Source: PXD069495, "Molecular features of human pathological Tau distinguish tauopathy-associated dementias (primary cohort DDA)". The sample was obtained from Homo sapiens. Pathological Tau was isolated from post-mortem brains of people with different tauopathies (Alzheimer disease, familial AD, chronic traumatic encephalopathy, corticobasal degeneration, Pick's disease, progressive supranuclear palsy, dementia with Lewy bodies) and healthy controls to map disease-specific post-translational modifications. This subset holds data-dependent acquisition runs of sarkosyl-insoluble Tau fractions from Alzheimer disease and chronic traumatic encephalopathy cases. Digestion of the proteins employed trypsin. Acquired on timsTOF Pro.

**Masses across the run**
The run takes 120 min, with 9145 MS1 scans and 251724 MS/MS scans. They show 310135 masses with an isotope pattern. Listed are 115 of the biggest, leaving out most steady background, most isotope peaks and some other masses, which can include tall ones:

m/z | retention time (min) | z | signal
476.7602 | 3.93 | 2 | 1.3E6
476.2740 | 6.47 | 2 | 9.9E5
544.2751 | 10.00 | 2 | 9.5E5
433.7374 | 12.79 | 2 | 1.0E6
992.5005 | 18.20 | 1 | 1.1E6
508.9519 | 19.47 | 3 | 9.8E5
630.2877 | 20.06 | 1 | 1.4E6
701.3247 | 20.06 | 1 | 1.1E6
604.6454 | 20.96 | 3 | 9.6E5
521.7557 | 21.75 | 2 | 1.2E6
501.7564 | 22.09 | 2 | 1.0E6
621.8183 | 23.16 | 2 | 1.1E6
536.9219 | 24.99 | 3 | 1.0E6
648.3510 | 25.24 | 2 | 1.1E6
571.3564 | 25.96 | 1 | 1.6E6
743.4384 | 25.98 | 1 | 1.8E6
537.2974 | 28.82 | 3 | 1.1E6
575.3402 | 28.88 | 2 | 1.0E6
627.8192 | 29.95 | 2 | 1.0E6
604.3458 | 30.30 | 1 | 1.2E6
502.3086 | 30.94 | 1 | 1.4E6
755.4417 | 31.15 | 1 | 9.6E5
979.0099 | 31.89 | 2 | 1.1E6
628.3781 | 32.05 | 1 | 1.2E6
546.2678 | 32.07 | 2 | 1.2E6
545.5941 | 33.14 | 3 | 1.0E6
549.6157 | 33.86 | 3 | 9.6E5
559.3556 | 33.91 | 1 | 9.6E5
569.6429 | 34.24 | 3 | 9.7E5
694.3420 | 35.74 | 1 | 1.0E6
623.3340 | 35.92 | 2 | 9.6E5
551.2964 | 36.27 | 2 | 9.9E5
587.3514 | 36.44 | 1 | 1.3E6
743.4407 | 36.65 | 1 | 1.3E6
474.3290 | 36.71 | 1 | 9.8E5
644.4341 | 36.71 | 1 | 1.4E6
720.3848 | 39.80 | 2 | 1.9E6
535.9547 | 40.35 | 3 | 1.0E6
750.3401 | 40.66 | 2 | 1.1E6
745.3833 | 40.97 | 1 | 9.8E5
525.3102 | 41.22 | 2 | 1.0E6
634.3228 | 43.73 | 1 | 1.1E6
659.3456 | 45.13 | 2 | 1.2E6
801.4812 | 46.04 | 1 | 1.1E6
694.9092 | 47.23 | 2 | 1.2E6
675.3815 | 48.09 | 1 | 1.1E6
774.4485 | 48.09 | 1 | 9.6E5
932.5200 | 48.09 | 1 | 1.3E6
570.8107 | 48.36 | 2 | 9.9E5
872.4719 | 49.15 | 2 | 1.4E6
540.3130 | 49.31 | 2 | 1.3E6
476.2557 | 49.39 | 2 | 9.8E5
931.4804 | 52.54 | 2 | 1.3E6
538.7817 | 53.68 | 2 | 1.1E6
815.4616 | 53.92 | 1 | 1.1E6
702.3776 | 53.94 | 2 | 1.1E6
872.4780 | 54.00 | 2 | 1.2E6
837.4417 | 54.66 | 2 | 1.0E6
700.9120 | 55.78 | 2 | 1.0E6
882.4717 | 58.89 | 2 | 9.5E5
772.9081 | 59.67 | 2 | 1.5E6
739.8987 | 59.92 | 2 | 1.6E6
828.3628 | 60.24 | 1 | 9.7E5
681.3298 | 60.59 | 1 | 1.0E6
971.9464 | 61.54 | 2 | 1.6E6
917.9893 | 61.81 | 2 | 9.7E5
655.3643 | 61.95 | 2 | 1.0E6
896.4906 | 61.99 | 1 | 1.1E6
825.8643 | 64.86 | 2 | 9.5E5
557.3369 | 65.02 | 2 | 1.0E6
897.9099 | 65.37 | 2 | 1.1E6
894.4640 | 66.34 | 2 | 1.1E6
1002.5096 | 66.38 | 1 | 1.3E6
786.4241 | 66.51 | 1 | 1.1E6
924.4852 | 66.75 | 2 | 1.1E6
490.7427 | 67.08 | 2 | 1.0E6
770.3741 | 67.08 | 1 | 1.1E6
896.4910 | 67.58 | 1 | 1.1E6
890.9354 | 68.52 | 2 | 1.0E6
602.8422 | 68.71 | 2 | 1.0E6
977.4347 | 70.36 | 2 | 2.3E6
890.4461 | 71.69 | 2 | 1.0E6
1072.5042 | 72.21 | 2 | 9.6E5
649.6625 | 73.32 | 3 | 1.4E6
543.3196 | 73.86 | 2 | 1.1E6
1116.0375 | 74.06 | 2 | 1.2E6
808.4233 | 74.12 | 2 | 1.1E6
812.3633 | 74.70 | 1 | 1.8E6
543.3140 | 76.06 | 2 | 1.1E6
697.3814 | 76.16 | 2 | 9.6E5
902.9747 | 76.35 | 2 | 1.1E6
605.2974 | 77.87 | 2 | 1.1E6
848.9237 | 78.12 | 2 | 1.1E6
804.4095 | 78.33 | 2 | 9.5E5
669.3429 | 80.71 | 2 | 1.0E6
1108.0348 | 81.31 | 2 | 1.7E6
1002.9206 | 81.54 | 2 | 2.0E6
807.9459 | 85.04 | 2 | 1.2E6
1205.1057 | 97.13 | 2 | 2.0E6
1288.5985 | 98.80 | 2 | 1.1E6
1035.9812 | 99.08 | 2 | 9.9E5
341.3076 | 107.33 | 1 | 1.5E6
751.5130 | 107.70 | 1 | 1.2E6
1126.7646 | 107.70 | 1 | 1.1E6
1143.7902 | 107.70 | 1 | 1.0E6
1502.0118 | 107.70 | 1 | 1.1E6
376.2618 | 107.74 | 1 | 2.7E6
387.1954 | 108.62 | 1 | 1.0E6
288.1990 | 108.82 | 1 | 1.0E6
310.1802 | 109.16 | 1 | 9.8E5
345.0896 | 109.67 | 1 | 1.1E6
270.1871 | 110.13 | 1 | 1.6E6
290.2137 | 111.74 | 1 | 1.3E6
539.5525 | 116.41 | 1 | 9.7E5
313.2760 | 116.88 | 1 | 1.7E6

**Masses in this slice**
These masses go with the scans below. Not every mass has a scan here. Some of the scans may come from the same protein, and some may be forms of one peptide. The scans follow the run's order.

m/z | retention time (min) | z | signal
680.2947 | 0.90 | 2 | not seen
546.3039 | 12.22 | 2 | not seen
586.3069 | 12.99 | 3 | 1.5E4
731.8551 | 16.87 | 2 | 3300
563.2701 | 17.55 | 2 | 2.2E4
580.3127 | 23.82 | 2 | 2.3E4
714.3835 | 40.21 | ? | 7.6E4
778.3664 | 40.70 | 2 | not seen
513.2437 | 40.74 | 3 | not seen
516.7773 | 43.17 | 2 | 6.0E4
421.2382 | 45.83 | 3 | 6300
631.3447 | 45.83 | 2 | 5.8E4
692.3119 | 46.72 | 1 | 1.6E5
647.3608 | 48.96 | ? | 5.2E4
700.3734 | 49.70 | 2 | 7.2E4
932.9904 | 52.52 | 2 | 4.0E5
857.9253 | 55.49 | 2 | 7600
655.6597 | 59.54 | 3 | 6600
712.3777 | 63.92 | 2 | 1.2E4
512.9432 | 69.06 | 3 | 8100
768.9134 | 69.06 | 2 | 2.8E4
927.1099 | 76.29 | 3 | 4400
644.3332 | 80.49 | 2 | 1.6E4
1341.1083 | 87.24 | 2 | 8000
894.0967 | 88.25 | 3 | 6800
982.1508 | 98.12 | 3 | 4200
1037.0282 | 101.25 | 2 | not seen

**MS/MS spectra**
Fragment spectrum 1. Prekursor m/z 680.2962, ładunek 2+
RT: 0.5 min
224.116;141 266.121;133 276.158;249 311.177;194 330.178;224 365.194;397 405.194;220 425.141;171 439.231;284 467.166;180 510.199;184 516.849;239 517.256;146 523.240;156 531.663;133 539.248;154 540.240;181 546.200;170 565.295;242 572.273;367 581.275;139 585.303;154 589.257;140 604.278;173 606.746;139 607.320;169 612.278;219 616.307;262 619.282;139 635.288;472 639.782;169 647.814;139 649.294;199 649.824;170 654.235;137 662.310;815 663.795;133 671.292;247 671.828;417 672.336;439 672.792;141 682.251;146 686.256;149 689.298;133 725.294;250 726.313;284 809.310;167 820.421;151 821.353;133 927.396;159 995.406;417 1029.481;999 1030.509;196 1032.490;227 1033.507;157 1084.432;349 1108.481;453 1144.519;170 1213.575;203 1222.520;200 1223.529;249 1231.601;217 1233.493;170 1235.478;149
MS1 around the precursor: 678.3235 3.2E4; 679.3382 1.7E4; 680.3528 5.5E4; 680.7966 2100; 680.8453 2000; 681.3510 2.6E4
Match: HNLC(+71.04)GETEEEK (99%)
From: Glutathione S-transferase Mu 1 (GSTM1, P09488) (or a close relative)
Matched peaks: y5+ (635.288); y9+ (1108.481); y8+ (995.406); b3+ (365.194); b9+ (1084.432); b6+ (725.294); y2+ (276.158); y10+ iso1 (1223.529); prec-H2O++ (671.292); y3+ (405.194); y10+ (1222.520); b7-NH3+ (809.310); b4+ (539.248); a2+ (224.116); y7+ (821.353)

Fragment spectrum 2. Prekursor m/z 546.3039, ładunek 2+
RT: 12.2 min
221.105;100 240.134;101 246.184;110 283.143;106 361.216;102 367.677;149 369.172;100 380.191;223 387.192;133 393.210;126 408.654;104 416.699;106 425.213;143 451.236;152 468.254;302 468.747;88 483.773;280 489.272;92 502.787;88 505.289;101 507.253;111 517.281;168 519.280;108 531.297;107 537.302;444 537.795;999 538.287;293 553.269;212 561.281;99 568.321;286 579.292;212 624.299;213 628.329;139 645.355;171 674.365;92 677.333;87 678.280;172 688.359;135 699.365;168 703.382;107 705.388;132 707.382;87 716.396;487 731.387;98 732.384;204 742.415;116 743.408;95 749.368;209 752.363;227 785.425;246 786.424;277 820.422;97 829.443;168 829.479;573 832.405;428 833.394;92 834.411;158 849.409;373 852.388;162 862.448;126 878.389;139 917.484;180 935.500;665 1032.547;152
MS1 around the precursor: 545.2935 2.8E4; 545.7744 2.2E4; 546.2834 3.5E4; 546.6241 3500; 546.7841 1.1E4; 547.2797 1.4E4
Match: RPGSVAYVSR (35%); alternatively another sequence or form (65%)
From: ATP-citrate synthase (ACLY, P53396), if the peptide is right
Matched peaks: prec-NH3++ (537.795); y9+ (935.500); prec-H2O++ (537.302); y9++ (468.254); b6+ (568.321); b9+ (917.484); y4-NH3+ (507.253); y3+ (361.216); b7+ (731.387); y8-H2O+ (820.422)

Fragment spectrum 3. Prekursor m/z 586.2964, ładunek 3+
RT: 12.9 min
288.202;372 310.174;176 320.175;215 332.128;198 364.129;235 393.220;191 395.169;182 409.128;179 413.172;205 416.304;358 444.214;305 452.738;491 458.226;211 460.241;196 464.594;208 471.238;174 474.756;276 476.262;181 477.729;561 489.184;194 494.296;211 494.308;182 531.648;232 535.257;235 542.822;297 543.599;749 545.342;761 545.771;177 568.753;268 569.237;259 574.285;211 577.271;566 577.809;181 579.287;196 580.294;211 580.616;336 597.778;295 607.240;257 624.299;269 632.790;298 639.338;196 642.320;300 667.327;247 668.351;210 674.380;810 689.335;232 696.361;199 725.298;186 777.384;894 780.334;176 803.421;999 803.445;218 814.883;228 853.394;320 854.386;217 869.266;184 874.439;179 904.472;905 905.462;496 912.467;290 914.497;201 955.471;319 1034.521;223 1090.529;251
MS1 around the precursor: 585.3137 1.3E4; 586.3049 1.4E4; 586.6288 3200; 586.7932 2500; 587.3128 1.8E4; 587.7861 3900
Match: KHNLC(+71.04)GETEEEKIR (99%)
From: Glutathione S-transferase Mu 1 (GSTM1, P09488) (or a close relative)
Matched peaks: y6+ (803.421); y7+ (904.472); y5+ (674.380); y4+ (545.342); b8++ (477.729); y7++ (452.738); y2+ (288.202); prec-NH3+++ (580.616); b7+ (853.394); y10++ (632.790); y9+ (1090.529); b5+ (667.327); y11++ (689.335); y13++ (814.883); prec-H2O+++ (580.294); a5+ (639.338); ETEE internal (489.184); b4-NH3+ (476.262); y9++ (545.771)

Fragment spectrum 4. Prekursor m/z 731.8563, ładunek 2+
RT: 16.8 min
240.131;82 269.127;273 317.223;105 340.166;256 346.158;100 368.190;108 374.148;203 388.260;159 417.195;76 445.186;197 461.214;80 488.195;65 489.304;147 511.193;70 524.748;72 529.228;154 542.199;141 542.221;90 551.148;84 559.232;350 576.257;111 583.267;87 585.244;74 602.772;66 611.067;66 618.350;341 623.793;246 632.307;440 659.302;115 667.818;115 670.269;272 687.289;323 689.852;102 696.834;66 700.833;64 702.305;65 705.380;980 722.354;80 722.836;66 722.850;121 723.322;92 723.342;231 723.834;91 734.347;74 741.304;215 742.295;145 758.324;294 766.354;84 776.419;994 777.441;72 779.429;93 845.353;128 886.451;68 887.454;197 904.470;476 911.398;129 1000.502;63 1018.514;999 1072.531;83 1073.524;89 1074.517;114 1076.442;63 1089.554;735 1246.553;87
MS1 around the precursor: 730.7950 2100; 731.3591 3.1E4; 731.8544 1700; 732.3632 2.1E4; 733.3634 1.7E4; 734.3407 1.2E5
Match: AGAC(+71.04)ANQASETAVAK (99%)
From: ATP-citrate synthase (ACLY, P53396)
Matched peaks: y10+ (1018.514); y8+ (776.419); y7+ (705.380); y11+ (1089.554); y9+ (904.470); y12++ (632.307); b6+ (559.232); y6+ (618.350); b7+ (687.289); b8+ (758.324); b7-NH3+ (670.269); y12-NH3++ (623.793); prec-NH3++ (723.342); b8-NH3+ (741.304); b4+ (374.148); b5+ (445.186); y9-NH3+ (887.454); y4+ (388.260); y5+ (489.304); b6-NH3+ (542.199); b9+ (845.353); prec-H2O++ (722.850); y13++ (667.818); y13-NH3++ (659.302); y3+ (317.223); a4+ (346.158); y12-NH3+ (1246.553); y11-NH3+ (1072.531); a5+ (417.195); y9-H2O+ (886.451); C(+71.04)ANQ internal (488.195); y10-H2O+ (1000.502)

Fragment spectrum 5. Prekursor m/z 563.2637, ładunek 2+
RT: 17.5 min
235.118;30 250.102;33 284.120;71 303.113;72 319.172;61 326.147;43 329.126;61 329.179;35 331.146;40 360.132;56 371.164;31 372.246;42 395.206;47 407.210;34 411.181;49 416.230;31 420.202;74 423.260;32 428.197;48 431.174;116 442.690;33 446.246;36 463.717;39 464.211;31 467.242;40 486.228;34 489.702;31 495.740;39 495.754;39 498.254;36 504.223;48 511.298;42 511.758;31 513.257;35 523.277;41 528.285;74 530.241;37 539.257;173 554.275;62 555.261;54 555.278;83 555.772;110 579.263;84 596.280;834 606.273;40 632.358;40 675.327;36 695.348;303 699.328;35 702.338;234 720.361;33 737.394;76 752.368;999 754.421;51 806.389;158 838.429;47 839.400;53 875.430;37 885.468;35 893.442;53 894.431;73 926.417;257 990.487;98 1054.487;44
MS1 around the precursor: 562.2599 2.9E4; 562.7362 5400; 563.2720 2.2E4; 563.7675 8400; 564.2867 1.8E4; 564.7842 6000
Match: AGAC(+71.04)GVGGYGSR (99%)
From: Keratin, type II cytoskeletal 5 (KRT5, P13647) (or a close relative), a common contaminant
Matched peaks: y8+ (752.368); y6+ (596.280); y7+ (695.348); y9+ (926.417); y5+ (539.257); b5+ (431.174); GAC(+71.04) internal (303.113); y3+ (319.172); GAC(+71.04)G internal (360.132); y11+ (1054.487); C(+71.04)GV internal (331.146); y9++ (463.717); b6+ (530.241)

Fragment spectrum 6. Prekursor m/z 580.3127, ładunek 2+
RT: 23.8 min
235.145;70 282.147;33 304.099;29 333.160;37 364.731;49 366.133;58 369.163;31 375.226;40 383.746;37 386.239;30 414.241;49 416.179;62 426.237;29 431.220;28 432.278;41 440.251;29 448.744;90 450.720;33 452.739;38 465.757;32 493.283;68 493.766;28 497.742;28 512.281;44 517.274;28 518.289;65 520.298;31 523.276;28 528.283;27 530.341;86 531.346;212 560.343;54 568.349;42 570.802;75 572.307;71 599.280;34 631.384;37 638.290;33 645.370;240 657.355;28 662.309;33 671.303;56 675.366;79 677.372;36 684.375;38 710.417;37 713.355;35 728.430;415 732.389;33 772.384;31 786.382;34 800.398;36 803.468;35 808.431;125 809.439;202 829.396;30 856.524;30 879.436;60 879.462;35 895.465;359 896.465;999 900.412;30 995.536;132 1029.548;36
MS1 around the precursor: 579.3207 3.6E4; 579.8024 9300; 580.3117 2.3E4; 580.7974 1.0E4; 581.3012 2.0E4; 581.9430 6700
Match: C(+71.04)EKPLASAAAK (90%)
From: Transportin-3 (TNPO3, Q9Y5L0)
Matched peaks: y8+ (728.430); y10++ (493.283); y6+ (518.289); y7+ (631.384); y8-H2O+ (710.417); b7+ (800.398); b6+ (713.355); y9+ (856.524); b2+ (304.099)

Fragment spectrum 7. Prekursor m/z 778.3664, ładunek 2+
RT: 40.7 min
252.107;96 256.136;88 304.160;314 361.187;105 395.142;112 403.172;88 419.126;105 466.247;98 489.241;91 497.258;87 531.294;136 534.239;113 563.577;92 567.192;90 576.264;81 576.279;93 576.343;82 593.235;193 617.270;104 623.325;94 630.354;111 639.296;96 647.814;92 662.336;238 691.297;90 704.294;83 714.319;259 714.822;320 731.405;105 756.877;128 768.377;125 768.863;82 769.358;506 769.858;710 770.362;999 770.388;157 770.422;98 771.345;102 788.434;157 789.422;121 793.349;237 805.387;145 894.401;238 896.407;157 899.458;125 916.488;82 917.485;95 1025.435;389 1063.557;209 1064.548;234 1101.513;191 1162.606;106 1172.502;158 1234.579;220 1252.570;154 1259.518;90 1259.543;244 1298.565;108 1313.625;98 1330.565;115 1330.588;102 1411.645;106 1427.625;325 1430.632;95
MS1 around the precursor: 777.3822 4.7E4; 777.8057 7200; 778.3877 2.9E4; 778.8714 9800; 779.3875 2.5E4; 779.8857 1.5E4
Match: KPASFMTSIC(+71.04)DER (99%)
From: ATP-citrate synthase (ACLY, P53396)
Matched peaks: prec-NH3++ iso1 (770.362); prec-NH3++ (769.858); prec-H2O++ (769.358); y8+ (1025.435); y12+ (1427.625); y12++ iso1 (714.822); y2+ (304.160); y12++ (714.319); y10+ (1259.543); b6+ (662.336); y7+ (894.401); y6+ (793.349); b11-H2O+ (1234.579); y4+ (593.235); y9+ (1172.502); b11+ (1252.570); b5+ (531.294); y11+ (1330.565); PASFM internal (534.239); C(+71.04)DE internal (419.126); b12++ (691.297)

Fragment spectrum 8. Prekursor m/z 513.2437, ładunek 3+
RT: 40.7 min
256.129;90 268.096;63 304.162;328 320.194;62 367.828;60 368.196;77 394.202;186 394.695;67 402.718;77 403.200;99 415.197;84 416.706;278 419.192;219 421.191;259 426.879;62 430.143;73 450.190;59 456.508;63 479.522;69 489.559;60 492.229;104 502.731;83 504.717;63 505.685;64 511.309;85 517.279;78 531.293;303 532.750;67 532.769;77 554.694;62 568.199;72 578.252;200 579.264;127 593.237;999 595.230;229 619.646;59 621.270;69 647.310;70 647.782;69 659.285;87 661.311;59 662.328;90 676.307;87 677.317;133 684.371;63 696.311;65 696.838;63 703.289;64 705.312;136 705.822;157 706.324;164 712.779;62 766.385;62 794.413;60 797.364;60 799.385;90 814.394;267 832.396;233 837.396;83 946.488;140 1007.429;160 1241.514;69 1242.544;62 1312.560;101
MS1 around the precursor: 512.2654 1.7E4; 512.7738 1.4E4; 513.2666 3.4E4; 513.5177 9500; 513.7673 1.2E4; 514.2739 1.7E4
Relative to scan 7, this peptide measures about 18.01 Da lighter. Shared peaks include that scan's b5+, b6+, y2+ and y4+. Shifted by that mass, divided by the ion's charge: that scan's y8+ to 1007.429, y10+ to 1241.514, y11+ to 1312.560, y12++ to 705.312.
Match: KPASFMT(-18.01)SIC(+71.04)DER (55%); alternatively KPASFMTS(-18.01)IC(+71.04)DER (35%)
The doubt is over which residue is modified.
From: ATP-citrate synthase (ACLY, P53396)
Matched peaks (top candidate): y4+ (593.237); y2+ (304.162); b5+ (531.293); b8++ (416.706); b8-H2O+ (814.394); b8+ (832.396); y3+ (419.192); y5+ (706.324); y8+ (1007.429); y12++ (705.312); y11+ (1312.560); PASF internal (403.200); PAS internal (256.129); b6+ (662.328); y10++ (621.270); y11-H2O++ (647.782); y10+ (1241.514); y12-H2O++ (696.311)

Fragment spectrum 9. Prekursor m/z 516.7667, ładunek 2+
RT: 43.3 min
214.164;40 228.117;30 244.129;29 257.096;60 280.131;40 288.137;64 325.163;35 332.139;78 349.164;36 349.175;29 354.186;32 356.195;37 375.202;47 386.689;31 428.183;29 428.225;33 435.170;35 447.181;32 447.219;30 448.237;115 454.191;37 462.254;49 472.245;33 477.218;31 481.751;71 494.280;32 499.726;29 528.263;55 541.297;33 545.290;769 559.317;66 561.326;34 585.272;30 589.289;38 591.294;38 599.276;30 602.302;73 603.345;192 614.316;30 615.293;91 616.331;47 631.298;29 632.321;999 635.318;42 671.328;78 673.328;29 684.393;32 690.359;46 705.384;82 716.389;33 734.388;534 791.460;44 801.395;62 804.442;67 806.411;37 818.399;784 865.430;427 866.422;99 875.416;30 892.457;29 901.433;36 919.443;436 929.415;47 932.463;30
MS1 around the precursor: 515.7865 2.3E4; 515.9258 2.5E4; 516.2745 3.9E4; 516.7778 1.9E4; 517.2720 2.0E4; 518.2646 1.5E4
Match: ITWSPVC(+71.04)R (99%)
From: Glutathione peroxidase 1 (GPX1, P07203)
Matched peaks: y5+ (632.321); y6+ (818.399); y4+ (545.290); y7+ (919.443); y3+ (448.237); y5-NH3+ (615.293); y2-NH3+ (332.139); TW internal (288.137); y4-NH3+ (528.263); y2+ (349.164); y7-H2O+ (901.433); y5-H2O+ (614.316)

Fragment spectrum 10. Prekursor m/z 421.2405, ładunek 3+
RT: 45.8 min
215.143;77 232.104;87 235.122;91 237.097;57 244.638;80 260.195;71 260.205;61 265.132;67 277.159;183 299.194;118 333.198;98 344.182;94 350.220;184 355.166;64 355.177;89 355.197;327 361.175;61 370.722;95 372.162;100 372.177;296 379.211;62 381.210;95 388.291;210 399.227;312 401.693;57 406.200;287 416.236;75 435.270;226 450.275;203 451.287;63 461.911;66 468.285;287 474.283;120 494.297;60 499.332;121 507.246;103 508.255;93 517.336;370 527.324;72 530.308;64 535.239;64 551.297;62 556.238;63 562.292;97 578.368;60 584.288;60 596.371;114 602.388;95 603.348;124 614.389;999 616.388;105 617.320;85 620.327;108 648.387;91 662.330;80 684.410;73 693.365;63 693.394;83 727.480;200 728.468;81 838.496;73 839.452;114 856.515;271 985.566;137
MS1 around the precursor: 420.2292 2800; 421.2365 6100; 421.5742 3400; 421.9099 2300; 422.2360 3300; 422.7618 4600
Match: YLEELPEKLK (99%)
From: Glutathione S-transferase Mu 1 (GSTM1, P09488) (or a close relative)
Matched peaks: y5+ (614.389); y4+ (517.336); PEK internal (355.197); LEE internal (372.177); b3+ (406.200); LPEK internal (468.285); y7+ (856.515); y3+ (388.291); y6+ (727.480); b2+ (277.159); y8+ (985.566); y4-H2O+ (499.332); y5-H2O+ (596.371); a4+ (507.246); y7-H2O+ (838.496); y2+ (260.195); b4+ (535.239)

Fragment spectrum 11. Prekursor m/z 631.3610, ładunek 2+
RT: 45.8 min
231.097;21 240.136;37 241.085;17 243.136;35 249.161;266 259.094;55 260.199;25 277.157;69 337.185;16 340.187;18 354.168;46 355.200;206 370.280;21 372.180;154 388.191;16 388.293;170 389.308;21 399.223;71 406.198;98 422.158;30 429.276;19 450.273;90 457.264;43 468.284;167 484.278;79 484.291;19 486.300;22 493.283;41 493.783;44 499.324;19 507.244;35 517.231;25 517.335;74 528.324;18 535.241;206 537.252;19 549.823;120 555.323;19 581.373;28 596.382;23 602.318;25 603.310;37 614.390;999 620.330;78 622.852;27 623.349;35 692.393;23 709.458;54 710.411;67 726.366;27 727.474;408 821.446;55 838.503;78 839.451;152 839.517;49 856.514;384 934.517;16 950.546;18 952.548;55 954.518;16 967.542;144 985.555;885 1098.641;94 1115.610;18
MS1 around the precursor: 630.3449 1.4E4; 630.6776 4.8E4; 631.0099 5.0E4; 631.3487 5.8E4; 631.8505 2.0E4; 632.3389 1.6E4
Same neutral mass as scan 10, in a different charge state and at about the same time. Recurring here: scan 10's b4+, y2+, y3+, y4+, y5+, y6+, y7+ and y8+.
Match: YLEELPEKLK (99%)
From: Glutathione S-transferase Mu 1 (GSTM1, P09488) (or a close relative)
Matched peaks: y5+ (614.390); y8+ (985.555); y6+ (727.474); y7+ (856.514); a2+ (249.161); PEK internal (355.200); b4+ (535.241); y3+ (388.293); LPEK internal (468.284); LEE internal (372.180); y8-H2O+ (967.542); y9++ (549.823); b3+ (406.198); y9+ (1098.641); y8-H2O++ (484.278); y7-H2O+ (838.503); y4+ (517.335); b2+ (277.157); EE internal (259.094); y6-H2O+ (709.458); LEE-H2O internal (354.168); y8++ iso1 (493.783); y8++ (493.283); prec-NH3++ iso1 (623.349); LE internal (243.136); a4+ (507.244); prec-NH3++ (622.852); y2+ (260.199); b4-H2O+ (517.231); y5-H2O+ (596.382); y3-H2O+ (370.280); EE-CO internal (231.097); y4-H2O+ (499.324); b9+ (1115.610); ELP internal (340.187); EE-H2O internal (241.085); PEK-H2O internal (337.185); b3-H2O+ (388.191)

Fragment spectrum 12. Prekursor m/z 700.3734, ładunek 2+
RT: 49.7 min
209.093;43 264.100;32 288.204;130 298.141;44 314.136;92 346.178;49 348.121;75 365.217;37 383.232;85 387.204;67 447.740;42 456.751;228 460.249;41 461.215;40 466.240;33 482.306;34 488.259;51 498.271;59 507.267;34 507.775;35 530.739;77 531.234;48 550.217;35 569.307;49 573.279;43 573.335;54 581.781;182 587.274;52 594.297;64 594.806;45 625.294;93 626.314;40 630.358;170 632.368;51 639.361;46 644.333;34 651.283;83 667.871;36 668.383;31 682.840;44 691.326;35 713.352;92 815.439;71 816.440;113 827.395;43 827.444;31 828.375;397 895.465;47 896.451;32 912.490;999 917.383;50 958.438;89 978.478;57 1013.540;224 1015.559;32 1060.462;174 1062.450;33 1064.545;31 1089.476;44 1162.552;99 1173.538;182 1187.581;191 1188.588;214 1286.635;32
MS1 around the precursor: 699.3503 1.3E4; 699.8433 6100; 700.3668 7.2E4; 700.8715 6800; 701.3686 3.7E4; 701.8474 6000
Match: IVC(+71.04)TPGQGLGDLR (99%)
From: Transportin-3 (TNPO3, Q9Y5L0)
Matched peaks: y9+ (912.490); y9++ (456.751); y10+ (1013.540); y11+ iso1 (1188.588); y11+ (1187.581); y6+ (630.358); y2+ (288.204); y8+ (815.439); b3+ (387.204); y11++ (594.297); y10-H2O++ (498.271); y5+ (573.335); b4+ (488.259); y9-NH3+ (895.465); b8+ (827.395); y9-H2O++ (447.740); y4+ (460.249); y10++ (507.267); y12+ (1286.635)

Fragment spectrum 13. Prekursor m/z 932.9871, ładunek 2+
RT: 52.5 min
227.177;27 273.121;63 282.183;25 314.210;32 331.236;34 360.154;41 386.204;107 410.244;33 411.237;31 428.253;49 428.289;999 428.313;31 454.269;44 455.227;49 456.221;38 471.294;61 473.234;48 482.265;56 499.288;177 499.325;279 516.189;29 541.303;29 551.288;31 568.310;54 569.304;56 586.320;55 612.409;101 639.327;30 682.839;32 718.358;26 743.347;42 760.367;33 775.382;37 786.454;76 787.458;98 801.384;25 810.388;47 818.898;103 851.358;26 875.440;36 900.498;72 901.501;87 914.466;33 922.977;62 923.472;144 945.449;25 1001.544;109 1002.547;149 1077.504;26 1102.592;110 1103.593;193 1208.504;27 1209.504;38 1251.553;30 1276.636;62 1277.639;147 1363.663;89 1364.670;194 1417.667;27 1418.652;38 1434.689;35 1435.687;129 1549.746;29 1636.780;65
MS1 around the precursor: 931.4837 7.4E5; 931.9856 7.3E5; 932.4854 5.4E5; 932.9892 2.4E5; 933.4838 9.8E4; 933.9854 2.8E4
Match: no peptide assigned
Part of the spectrum fits: IISNASC(+71.04)TTNC(+71.04)LAPLAK (2+), giving b2+ (227.177); b3+ (314.210); y3+ (331.236); b4+ (428.253); y4+ (428.289); b5+ (499.288); y5+ (499.325); b6+ (586.320); y6+ (612.409); b7+ (760.367); y7+ (786.454); y8+ (900.498); y9+ (1001.544); y10+ (1102.592); y11+ (1276.636); y12+ (1363.663)

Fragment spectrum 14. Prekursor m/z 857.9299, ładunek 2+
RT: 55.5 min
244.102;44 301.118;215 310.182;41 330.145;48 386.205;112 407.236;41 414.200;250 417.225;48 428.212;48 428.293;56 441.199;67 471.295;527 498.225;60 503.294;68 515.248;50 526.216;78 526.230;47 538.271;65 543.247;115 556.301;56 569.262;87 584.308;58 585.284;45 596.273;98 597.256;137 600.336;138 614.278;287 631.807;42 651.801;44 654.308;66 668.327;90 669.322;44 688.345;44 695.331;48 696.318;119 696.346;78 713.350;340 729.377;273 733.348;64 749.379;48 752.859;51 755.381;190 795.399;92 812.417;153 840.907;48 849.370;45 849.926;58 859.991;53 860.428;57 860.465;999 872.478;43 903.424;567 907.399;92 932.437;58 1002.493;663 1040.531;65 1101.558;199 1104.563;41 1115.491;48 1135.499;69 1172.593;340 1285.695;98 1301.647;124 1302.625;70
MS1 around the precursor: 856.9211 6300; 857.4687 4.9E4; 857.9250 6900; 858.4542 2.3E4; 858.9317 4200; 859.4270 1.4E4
Match: GENLEAVVC(+71.04)EEPQVK (99%)
From: CD99 antigen-like protein 2 (CD99L2, Q8TCZ2)
Matched peaks: y8+ (1002.493); y7+ (903.424); y4+ (471.295); b7+ (713.350); y10+ (1172.593); b6+ (614.278); y6+ (729.377); b4+ (414.200); b3+ (301.118); y9+ (1101.558); b8+ (812.417); y5+ (600.336); b6-NH3+ (597.256); y11+ (1301.647); b7-NH3+ (696.318); b5+ (543.247); a4+ (386.205); b6-H2O+ (596.273); b8-NH3+ (795.399); b5-NH3+ (526.216); a5+ (515.248); b7-H2O+ (695.331); b10+ (1115.491); NLEA internal (428.212)

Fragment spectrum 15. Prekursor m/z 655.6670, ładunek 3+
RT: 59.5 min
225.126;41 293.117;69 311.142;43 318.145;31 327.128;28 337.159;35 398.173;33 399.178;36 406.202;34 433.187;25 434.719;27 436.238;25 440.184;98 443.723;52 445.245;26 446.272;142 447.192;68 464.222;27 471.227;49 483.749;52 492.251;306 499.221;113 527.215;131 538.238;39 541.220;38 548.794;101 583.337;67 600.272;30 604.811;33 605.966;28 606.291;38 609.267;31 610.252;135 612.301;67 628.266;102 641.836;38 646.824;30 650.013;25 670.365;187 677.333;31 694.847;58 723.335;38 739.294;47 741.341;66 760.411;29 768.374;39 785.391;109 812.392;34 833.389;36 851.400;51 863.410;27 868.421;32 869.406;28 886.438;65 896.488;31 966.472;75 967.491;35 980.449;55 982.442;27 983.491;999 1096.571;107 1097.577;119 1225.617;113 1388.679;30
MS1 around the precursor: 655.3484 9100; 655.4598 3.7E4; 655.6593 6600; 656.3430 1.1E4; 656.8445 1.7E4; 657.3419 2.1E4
Match: IQTSFYELPTDSHASLR (99%)
From: Transportin-3 (TNPO3, Q9Y5L0)
Matched peaks: y9+ (983.491); y9++ (492.251); y6+ (670.365); y4+ (446.272); SFYE internal (527.215); y10+ iso1 (1097.577); TSFY internal (499.221); y11+ (1225.617); y7+ (785.391); y10+ (1096.571); y10++ (548.794); FYE internal (440.184); y9-NH3+ (966.472); y5+ (583.337); y8+ (886.438); y12++ (694.847); y8++ (443.723); b7-H2O+ (851.400); FY internal (311.142); b2-NH3+ (225.126); y13++ (768.374); b6-NH3+ (723.335); SFY internal (398.173); y8-H2O+ (868.421); PTDSHA internal (609.267); y12+ (1388.679); b7+ (869.406); y8-H2O++ (434.719)

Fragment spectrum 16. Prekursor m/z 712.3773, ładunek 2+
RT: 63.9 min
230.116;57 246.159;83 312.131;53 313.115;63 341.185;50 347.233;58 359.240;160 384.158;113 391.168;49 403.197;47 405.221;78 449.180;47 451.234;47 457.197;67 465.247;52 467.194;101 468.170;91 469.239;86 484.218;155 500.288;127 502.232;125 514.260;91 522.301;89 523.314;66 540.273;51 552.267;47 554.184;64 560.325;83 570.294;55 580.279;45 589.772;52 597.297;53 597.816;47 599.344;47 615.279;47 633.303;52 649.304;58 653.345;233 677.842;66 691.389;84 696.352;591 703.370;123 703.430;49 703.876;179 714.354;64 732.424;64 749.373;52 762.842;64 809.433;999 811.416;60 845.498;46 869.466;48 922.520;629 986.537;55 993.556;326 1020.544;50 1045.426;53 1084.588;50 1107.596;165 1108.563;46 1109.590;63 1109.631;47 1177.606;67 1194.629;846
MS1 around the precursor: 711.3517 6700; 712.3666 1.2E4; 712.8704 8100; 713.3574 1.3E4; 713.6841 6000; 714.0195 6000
Match: TQSNAILC(+71.04)YIAR (99%)
From: Glutathione S-transferase Mu 1 (GSTM1, P09488) (or a close relative)
Matched peaks: y6+ (809.433); y10+ (1194.629); y7+ (922.520); y5+ (696.352); y8+ (993.556); y11-NH3++ (653.345); prec-H2O++ iso1 (703.876); y9+ (1107.596); y3+ (359.240); b5-H2O+ (484.218); b5+ (502.232); prec-H2O++ (703.370); y4+ (522.301); y2+ (246.159); y6++ (405.221); y10-NH3+ (1177.606); b2+ (230.116); b6-H2O+ (597.297); y10++ (597.816)

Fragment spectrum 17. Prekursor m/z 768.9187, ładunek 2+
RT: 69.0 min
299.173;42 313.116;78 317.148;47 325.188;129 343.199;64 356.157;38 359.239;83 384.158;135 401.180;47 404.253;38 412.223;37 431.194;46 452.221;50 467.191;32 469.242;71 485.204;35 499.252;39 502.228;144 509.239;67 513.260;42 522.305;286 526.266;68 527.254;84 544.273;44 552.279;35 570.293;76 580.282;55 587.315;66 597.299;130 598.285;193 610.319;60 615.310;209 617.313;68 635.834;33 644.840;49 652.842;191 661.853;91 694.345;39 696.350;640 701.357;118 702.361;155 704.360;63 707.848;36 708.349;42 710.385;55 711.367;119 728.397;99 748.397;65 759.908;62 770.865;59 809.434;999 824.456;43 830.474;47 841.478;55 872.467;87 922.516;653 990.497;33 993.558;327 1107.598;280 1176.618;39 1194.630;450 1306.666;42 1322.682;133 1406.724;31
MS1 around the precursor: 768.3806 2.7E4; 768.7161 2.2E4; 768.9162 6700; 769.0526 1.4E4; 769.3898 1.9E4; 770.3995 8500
Against scan 16, this peptide measures about 113.08 Da heavier. Recurring here: scan 16's y3+, y4+, y5+, y6+, y7+, y8+, y9+ and y10+. Moved by the same mass: scan 16's b2+ to 343.199 (b3+ here), b5+ to 615.310 (b6+ here).
Match: ITQSNAILC(+71.04)YIAR (99%)
From: Glutathione S-transferase Mu 1 (GSTM1, P09488) (or a close relative)
Matched peaks: y6+ (809.434); y7+ (922.516); y5+ (696.350); y10+ (1194.630); y8+ (993.558); y4+ (522.305); y9+ (1107.598); b6+ (615.310); b6-NH3+ (598.285); y11-H2O++ (652.842); y11+ (1322.682); b6-H2O+ (597.299); b3-H2O+ (325.188); b7-NH3+ (711.367); b7+ (728.397); y11++ (661.853); b5-NH3+ (527.254); y3+ (359.239); b5-H2O+ (526.266); a6+ (587.315); b3+ (343.199); prec-H2O++ (759.908); b8+ (841.478); b7-H2O+ (710.385); TQS internal (317.148); QSNA internal (401.180); b5+ (544.273); b8-NH3+ (824.456); NAI internal (299.173); y10-H2O+ (1176.618); b4-H2O+ (412.223); y12-NH3+ (1406.724)

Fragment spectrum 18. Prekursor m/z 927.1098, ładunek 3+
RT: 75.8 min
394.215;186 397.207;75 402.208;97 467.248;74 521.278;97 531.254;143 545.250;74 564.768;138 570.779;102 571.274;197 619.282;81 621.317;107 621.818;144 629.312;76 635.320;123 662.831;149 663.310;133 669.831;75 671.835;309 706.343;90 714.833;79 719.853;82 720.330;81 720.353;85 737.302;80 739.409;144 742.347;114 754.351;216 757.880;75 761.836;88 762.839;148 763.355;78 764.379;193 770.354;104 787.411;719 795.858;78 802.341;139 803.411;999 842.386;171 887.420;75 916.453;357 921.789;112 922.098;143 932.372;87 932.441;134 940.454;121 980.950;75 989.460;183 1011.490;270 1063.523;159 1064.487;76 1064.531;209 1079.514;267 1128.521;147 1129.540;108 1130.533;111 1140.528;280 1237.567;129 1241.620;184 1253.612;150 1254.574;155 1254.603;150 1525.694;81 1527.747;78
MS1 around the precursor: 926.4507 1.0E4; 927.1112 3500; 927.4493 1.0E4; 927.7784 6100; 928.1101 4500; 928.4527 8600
Match: AYHEQLTVAEITN(+0.98)AC(+71.04)FEPANQMVK (75%); alternatively AYHEQLTVAEITNAC(+71.04)FEPANQMVK via the M+1 peak (5%); alternatively another sequence or form (20%)
Either deamidation, or the instrument picked a heavier isotope.
From: Tubulin alpha-1C chain (TUBA1C, Q9BQE3), if the peptide is right
Matched peaks (top candidate): y7+ (787.411); y8+ (916.453); y9+ iso1 (1064.531); y7++ (394.215); y9+ (1063.523); y13++ (762.839); b16++ (932.441); y10+ (1237.567); b6+ (742.347); b14-NH3+ (1525.694); y10++ (619.282); b14-NH3++ (763.355); b12-H2O++ (669.831)

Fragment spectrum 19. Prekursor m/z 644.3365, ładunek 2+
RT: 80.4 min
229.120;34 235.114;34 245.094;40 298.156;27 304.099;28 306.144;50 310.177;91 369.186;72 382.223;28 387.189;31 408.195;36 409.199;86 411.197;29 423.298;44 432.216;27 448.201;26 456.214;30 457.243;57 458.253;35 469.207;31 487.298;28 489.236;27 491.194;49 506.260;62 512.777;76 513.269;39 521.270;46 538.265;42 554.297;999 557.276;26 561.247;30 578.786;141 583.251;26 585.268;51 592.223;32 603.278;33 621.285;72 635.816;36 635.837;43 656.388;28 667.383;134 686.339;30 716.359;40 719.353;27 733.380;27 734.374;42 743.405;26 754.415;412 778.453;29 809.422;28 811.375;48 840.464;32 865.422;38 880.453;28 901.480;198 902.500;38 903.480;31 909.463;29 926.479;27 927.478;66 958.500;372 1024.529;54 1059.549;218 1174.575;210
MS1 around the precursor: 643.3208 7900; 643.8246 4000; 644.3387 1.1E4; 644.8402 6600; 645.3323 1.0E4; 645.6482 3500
Match: IDTGFSLPFYK (99%)
From: E3 ubiquitin-protein ligase Itchy homolog (ITCH, Q96J02) (or a close relative)
Matched peaks: y4+ (554.297); y6+ (754.415); y8+ (958.500); y9+ (1059.549); y10+ (1174.575); y7+ (901.480); y10-H2O++ (578.786); y5+ (667.383); y2+ (310.177); b6+ (621.285); y3+ (457.243); TGF internal (306.144); y9-H2O++ (521.270); b7+ (734.374); b7-H2O+ (716.359); prec-NH3++ (635.816); PFY internal (408.195); b2+ (229.120); b6-H2O+ (603.278); b4+ (387.189)

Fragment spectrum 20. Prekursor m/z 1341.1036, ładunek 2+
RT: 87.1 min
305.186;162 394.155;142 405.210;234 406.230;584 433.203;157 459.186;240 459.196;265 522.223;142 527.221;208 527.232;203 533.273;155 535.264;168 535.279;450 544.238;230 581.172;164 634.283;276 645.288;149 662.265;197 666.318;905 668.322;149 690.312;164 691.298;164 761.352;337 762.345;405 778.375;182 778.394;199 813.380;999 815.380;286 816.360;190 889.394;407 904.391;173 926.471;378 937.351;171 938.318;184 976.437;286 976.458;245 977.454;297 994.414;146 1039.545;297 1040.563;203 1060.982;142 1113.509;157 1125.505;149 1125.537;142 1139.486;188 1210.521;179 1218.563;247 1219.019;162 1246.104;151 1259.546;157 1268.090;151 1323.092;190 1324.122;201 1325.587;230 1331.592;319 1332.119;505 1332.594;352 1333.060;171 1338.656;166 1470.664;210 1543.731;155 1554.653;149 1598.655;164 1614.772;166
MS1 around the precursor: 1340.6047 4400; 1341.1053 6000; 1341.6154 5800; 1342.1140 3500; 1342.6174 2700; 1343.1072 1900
Match: AVDFQEAQSYADDNSLLFMETSAK via the M+1 peak (60%); alternatively AVDFQEAQSYADDN(+0.98)SLLFMETSAK (20%); alternatively another sequence or form (20%)
Either deamidation, or the instrument picked a heavier isotope.
From: Ras-related protein Rab-5A (RAB5A, P20339), if the peptide is right
Matched peaks (top candidate): y7+ (813.380); y6+ (666.318); y4+ (406.230); prec-NH3++ (1332.119); y5+ (535.279); b8+ (889.394); y14-H2O++ (762.345); y8+ (926.471); b7+ (761.352); prec-H2O++ (1331.592); y9+ (1039.545); b9+ (976.437); a4+ (405.210); b5-NH3+ (544.238); b12+ (1325.587); y13+ (1470.664); b10+ (1139.486); b11+ (1210.521); b6+ (690.312); y3+ (305.186); b4+ (433.203); b14+ (1554.653)

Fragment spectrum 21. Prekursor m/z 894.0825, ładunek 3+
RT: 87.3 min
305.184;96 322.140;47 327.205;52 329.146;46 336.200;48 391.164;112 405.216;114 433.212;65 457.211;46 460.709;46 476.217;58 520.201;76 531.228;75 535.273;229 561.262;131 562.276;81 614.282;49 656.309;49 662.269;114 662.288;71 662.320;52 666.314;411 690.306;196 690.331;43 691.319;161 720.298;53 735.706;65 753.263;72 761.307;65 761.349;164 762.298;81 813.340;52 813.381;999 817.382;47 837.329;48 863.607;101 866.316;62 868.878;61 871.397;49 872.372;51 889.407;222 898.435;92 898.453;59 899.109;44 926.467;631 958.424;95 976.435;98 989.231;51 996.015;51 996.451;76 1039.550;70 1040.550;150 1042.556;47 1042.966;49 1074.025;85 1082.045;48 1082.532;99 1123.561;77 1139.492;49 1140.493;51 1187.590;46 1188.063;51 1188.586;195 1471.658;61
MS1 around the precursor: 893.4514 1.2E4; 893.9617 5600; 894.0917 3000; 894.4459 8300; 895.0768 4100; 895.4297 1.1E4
Match: AVDFQEAQSYADDNSLLFMETSAK (99%)
From: Ras-related protein Rab-5A (RAB5A, P20339)
Matched peaks: y7+ (813.381); y8+ (926.467); y6+ (666.314); y5+ (535.273); b8+ (889.407); b6+ (690.306); b7+ (761.349); b5+ (561.262); a4+ (405.216); DFQ internal (391.164); b9+ (976.435); y3+ (305.184); b9-H2O+ (958.424); DFQE internal (520.201); y9+ (1039.550); b4+ (433.212); FQEA internal (476.217); a6+ (662.320); b10+ iso1 (1140.493); b8-NH3+ (872.372); b8-H2O+ (871.397); b10+ (1139.492); SYA internal (322.140); QEA internal (329.146)

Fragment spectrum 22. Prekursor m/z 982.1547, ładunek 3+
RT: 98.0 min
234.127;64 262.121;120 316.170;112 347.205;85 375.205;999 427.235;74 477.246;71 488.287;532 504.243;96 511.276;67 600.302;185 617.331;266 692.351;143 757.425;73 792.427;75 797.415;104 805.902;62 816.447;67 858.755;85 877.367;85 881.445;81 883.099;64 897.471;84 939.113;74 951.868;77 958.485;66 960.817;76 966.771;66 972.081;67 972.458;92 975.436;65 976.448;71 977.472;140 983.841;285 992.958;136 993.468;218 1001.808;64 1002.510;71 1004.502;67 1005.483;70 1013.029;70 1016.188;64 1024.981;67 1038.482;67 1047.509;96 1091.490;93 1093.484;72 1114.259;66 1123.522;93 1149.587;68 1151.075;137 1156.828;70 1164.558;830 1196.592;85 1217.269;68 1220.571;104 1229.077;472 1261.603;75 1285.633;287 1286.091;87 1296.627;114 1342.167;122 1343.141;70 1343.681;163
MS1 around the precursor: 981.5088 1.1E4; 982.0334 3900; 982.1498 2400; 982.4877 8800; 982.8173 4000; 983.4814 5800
Match: NFLIEPFVPHSQAEEFYVC(+71.04)IYATR (90%)
From: ATP-citrate synthase (ACLY, P53396)
Matched peaks: b3+ (375.205); y19++ (1164.558); b4+ (488.287); y20++ (1229.077); y21++ (1285.633); b5+ (617.331); y16++ iso1 (993.468); b5-NH3+ (600.302); y16++ (992.958); y22++ (1342.167); b2+ (262.121); y20-NH3++ (1220.571); y3+ (347.205); b17++ (1024.981); a2+ (234.127)

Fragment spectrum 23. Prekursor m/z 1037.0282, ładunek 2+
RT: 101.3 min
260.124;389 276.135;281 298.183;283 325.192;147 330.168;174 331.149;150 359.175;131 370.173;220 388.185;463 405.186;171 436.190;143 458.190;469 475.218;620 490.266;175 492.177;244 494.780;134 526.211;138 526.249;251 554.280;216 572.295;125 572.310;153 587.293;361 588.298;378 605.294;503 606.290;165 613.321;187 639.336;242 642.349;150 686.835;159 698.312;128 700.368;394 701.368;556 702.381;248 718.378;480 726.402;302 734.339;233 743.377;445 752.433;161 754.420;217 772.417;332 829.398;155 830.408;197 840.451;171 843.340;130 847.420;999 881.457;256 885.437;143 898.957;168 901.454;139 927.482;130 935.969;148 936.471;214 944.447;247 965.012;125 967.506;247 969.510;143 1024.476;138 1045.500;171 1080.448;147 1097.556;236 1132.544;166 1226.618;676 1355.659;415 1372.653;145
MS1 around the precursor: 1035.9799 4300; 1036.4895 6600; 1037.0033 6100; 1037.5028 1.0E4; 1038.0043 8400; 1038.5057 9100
Match: FQTIDIEPDIEALLSQGPS (99%)
From: Glutathione peroxidase 1 (GPX1, P07203)
Matched peaks: b7+ (847.420); y12+ (1226.618); y5+ (475.218); b5+ (605.294); b6+ (718.378); y5-NH3+ (458.190); y4+ (388.185); y13+ (1355.659); b6-H2O+ (700.368); y3+ (260.124); y6+ (588.298); b5-H2O+ (587.293); y8+ (772.417); b2+ (276.135); PDIEA internal (526.249); PDIEAL internal (639.336); y4-H2O+ (370.173); y8-H2O+ (754.420); b7-NH3+ (830.408); b4+ (490.266); TID internal (330.168); b7-H2O+ (829.398); b12+ (1372.653); y9+ (901.454); b3-H2O+ (359.175)

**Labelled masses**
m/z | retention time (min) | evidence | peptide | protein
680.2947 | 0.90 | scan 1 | HNLC(+71.04)GETEEEK | GSTM1 (or a close relative)
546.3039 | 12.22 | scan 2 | RPGSVAYVSR (only a guess) | ACLY, if the peptide is right
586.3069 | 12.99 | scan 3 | KHNLC(+71.04)GETEEEKIR | GSTM1 (or a close relative)
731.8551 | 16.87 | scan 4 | AGAC(+71.04)ANQASETAVAK | ACLY
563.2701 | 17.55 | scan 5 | AGAC(+71.04)GVGGYGSR | KRT5 (or a close relative), a contaminant
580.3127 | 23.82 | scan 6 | C(+71.04)EKPLASAAAK | TNPO3
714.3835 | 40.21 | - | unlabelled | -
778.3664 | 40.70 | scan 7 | KPASFMTSIC(+71.04)DER | ACLY
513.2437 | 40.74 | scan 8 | KPASFMT(-18.01)SIC(+71.04)DER (site uncertain) | ACLY
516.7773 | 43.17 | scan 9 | ITWSPVC(+71.04)R | GPX1
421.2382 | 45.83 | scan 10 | YLEELPEKLK | GSTM1 (or a close relative)
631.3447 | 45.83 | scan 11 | YLEELPEKLK | GSTM1 (or a close relative)
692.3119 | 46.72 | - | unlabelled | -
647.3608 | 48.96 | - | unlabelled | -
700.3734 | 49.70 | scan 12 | IVC(+71.04)TPGQGLGDLR | TNPO3
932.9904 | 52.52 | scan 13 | unlabelled | -
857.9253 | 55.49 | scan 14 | GENLEAVVC(+71.04)EEPQVK | CD99L2
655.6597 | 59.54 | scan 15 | IQTSFYELPTDSHASLR | TNPO3
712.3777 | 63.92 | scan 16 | TQSNAILC(+71.04)YIAR | GSTM1 (or a close relative)
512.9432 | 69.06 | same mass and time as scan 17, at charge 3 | ITQSNAILC(+71.04)YIAR | GSTM1 (or a close relative)
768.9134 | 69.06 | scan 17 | ITQSNAILC(+71.04)YIAR | GSTM1 (or a close relative)
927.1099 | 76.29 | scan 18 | AYHEQLTVAEITN(+0.98)AC(+71.04)FEPANQMVK (uncertain) | TUBA1C, if the peptide is right
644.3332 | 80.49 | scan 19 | IDTGFSLPFYK | ITCH (or a close relative)
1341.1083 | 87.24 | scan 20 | AVDFQEAQSYADDNSLLFMETSAK via the M+1 peak (uncertain) | RAB5A, if the peptide is right
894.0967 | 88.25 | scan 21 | AVDFQEAQSYADDNSLLFMETSAK | RAB5A
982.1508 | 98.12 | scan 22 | NFLIEPFVPHSQAEEFYVC(+71.04)IYATR | ACLY
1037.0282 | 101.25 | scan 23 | FQTIDIEPDIEALLSQGPS | GPX1

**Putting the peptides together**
- Scans 1, 3, 10, 11, 16 and 17: 5 peptides of Glutathione S-transferase Mu 1 (GSTM1, P09488). These scans cover residues 70-96 and 127-136 of its 218 residues. Each could also come from a close relative.
- Scans 4, 7, 8 and 22: 3 peptides of ATP-citrate synthase (ACLY, P53396). These scans cover residues 104-127, 761-775 and 836-848 of its 1101 residues. Scan 2 may belong here too.
- Scans 6, 12 and 15: 3 peptides of Transportin-3 (TNPO3, Q9Y5L0). These scans cover residues 71-87, 310-322 and 511-521 of its 923 residues.
- Scans 9 and 23: 2 peptides of Glutathione peroxidase 1 (GPX1, P07203). These scans cover residues 150-157 and 183-201 of its 203 residues.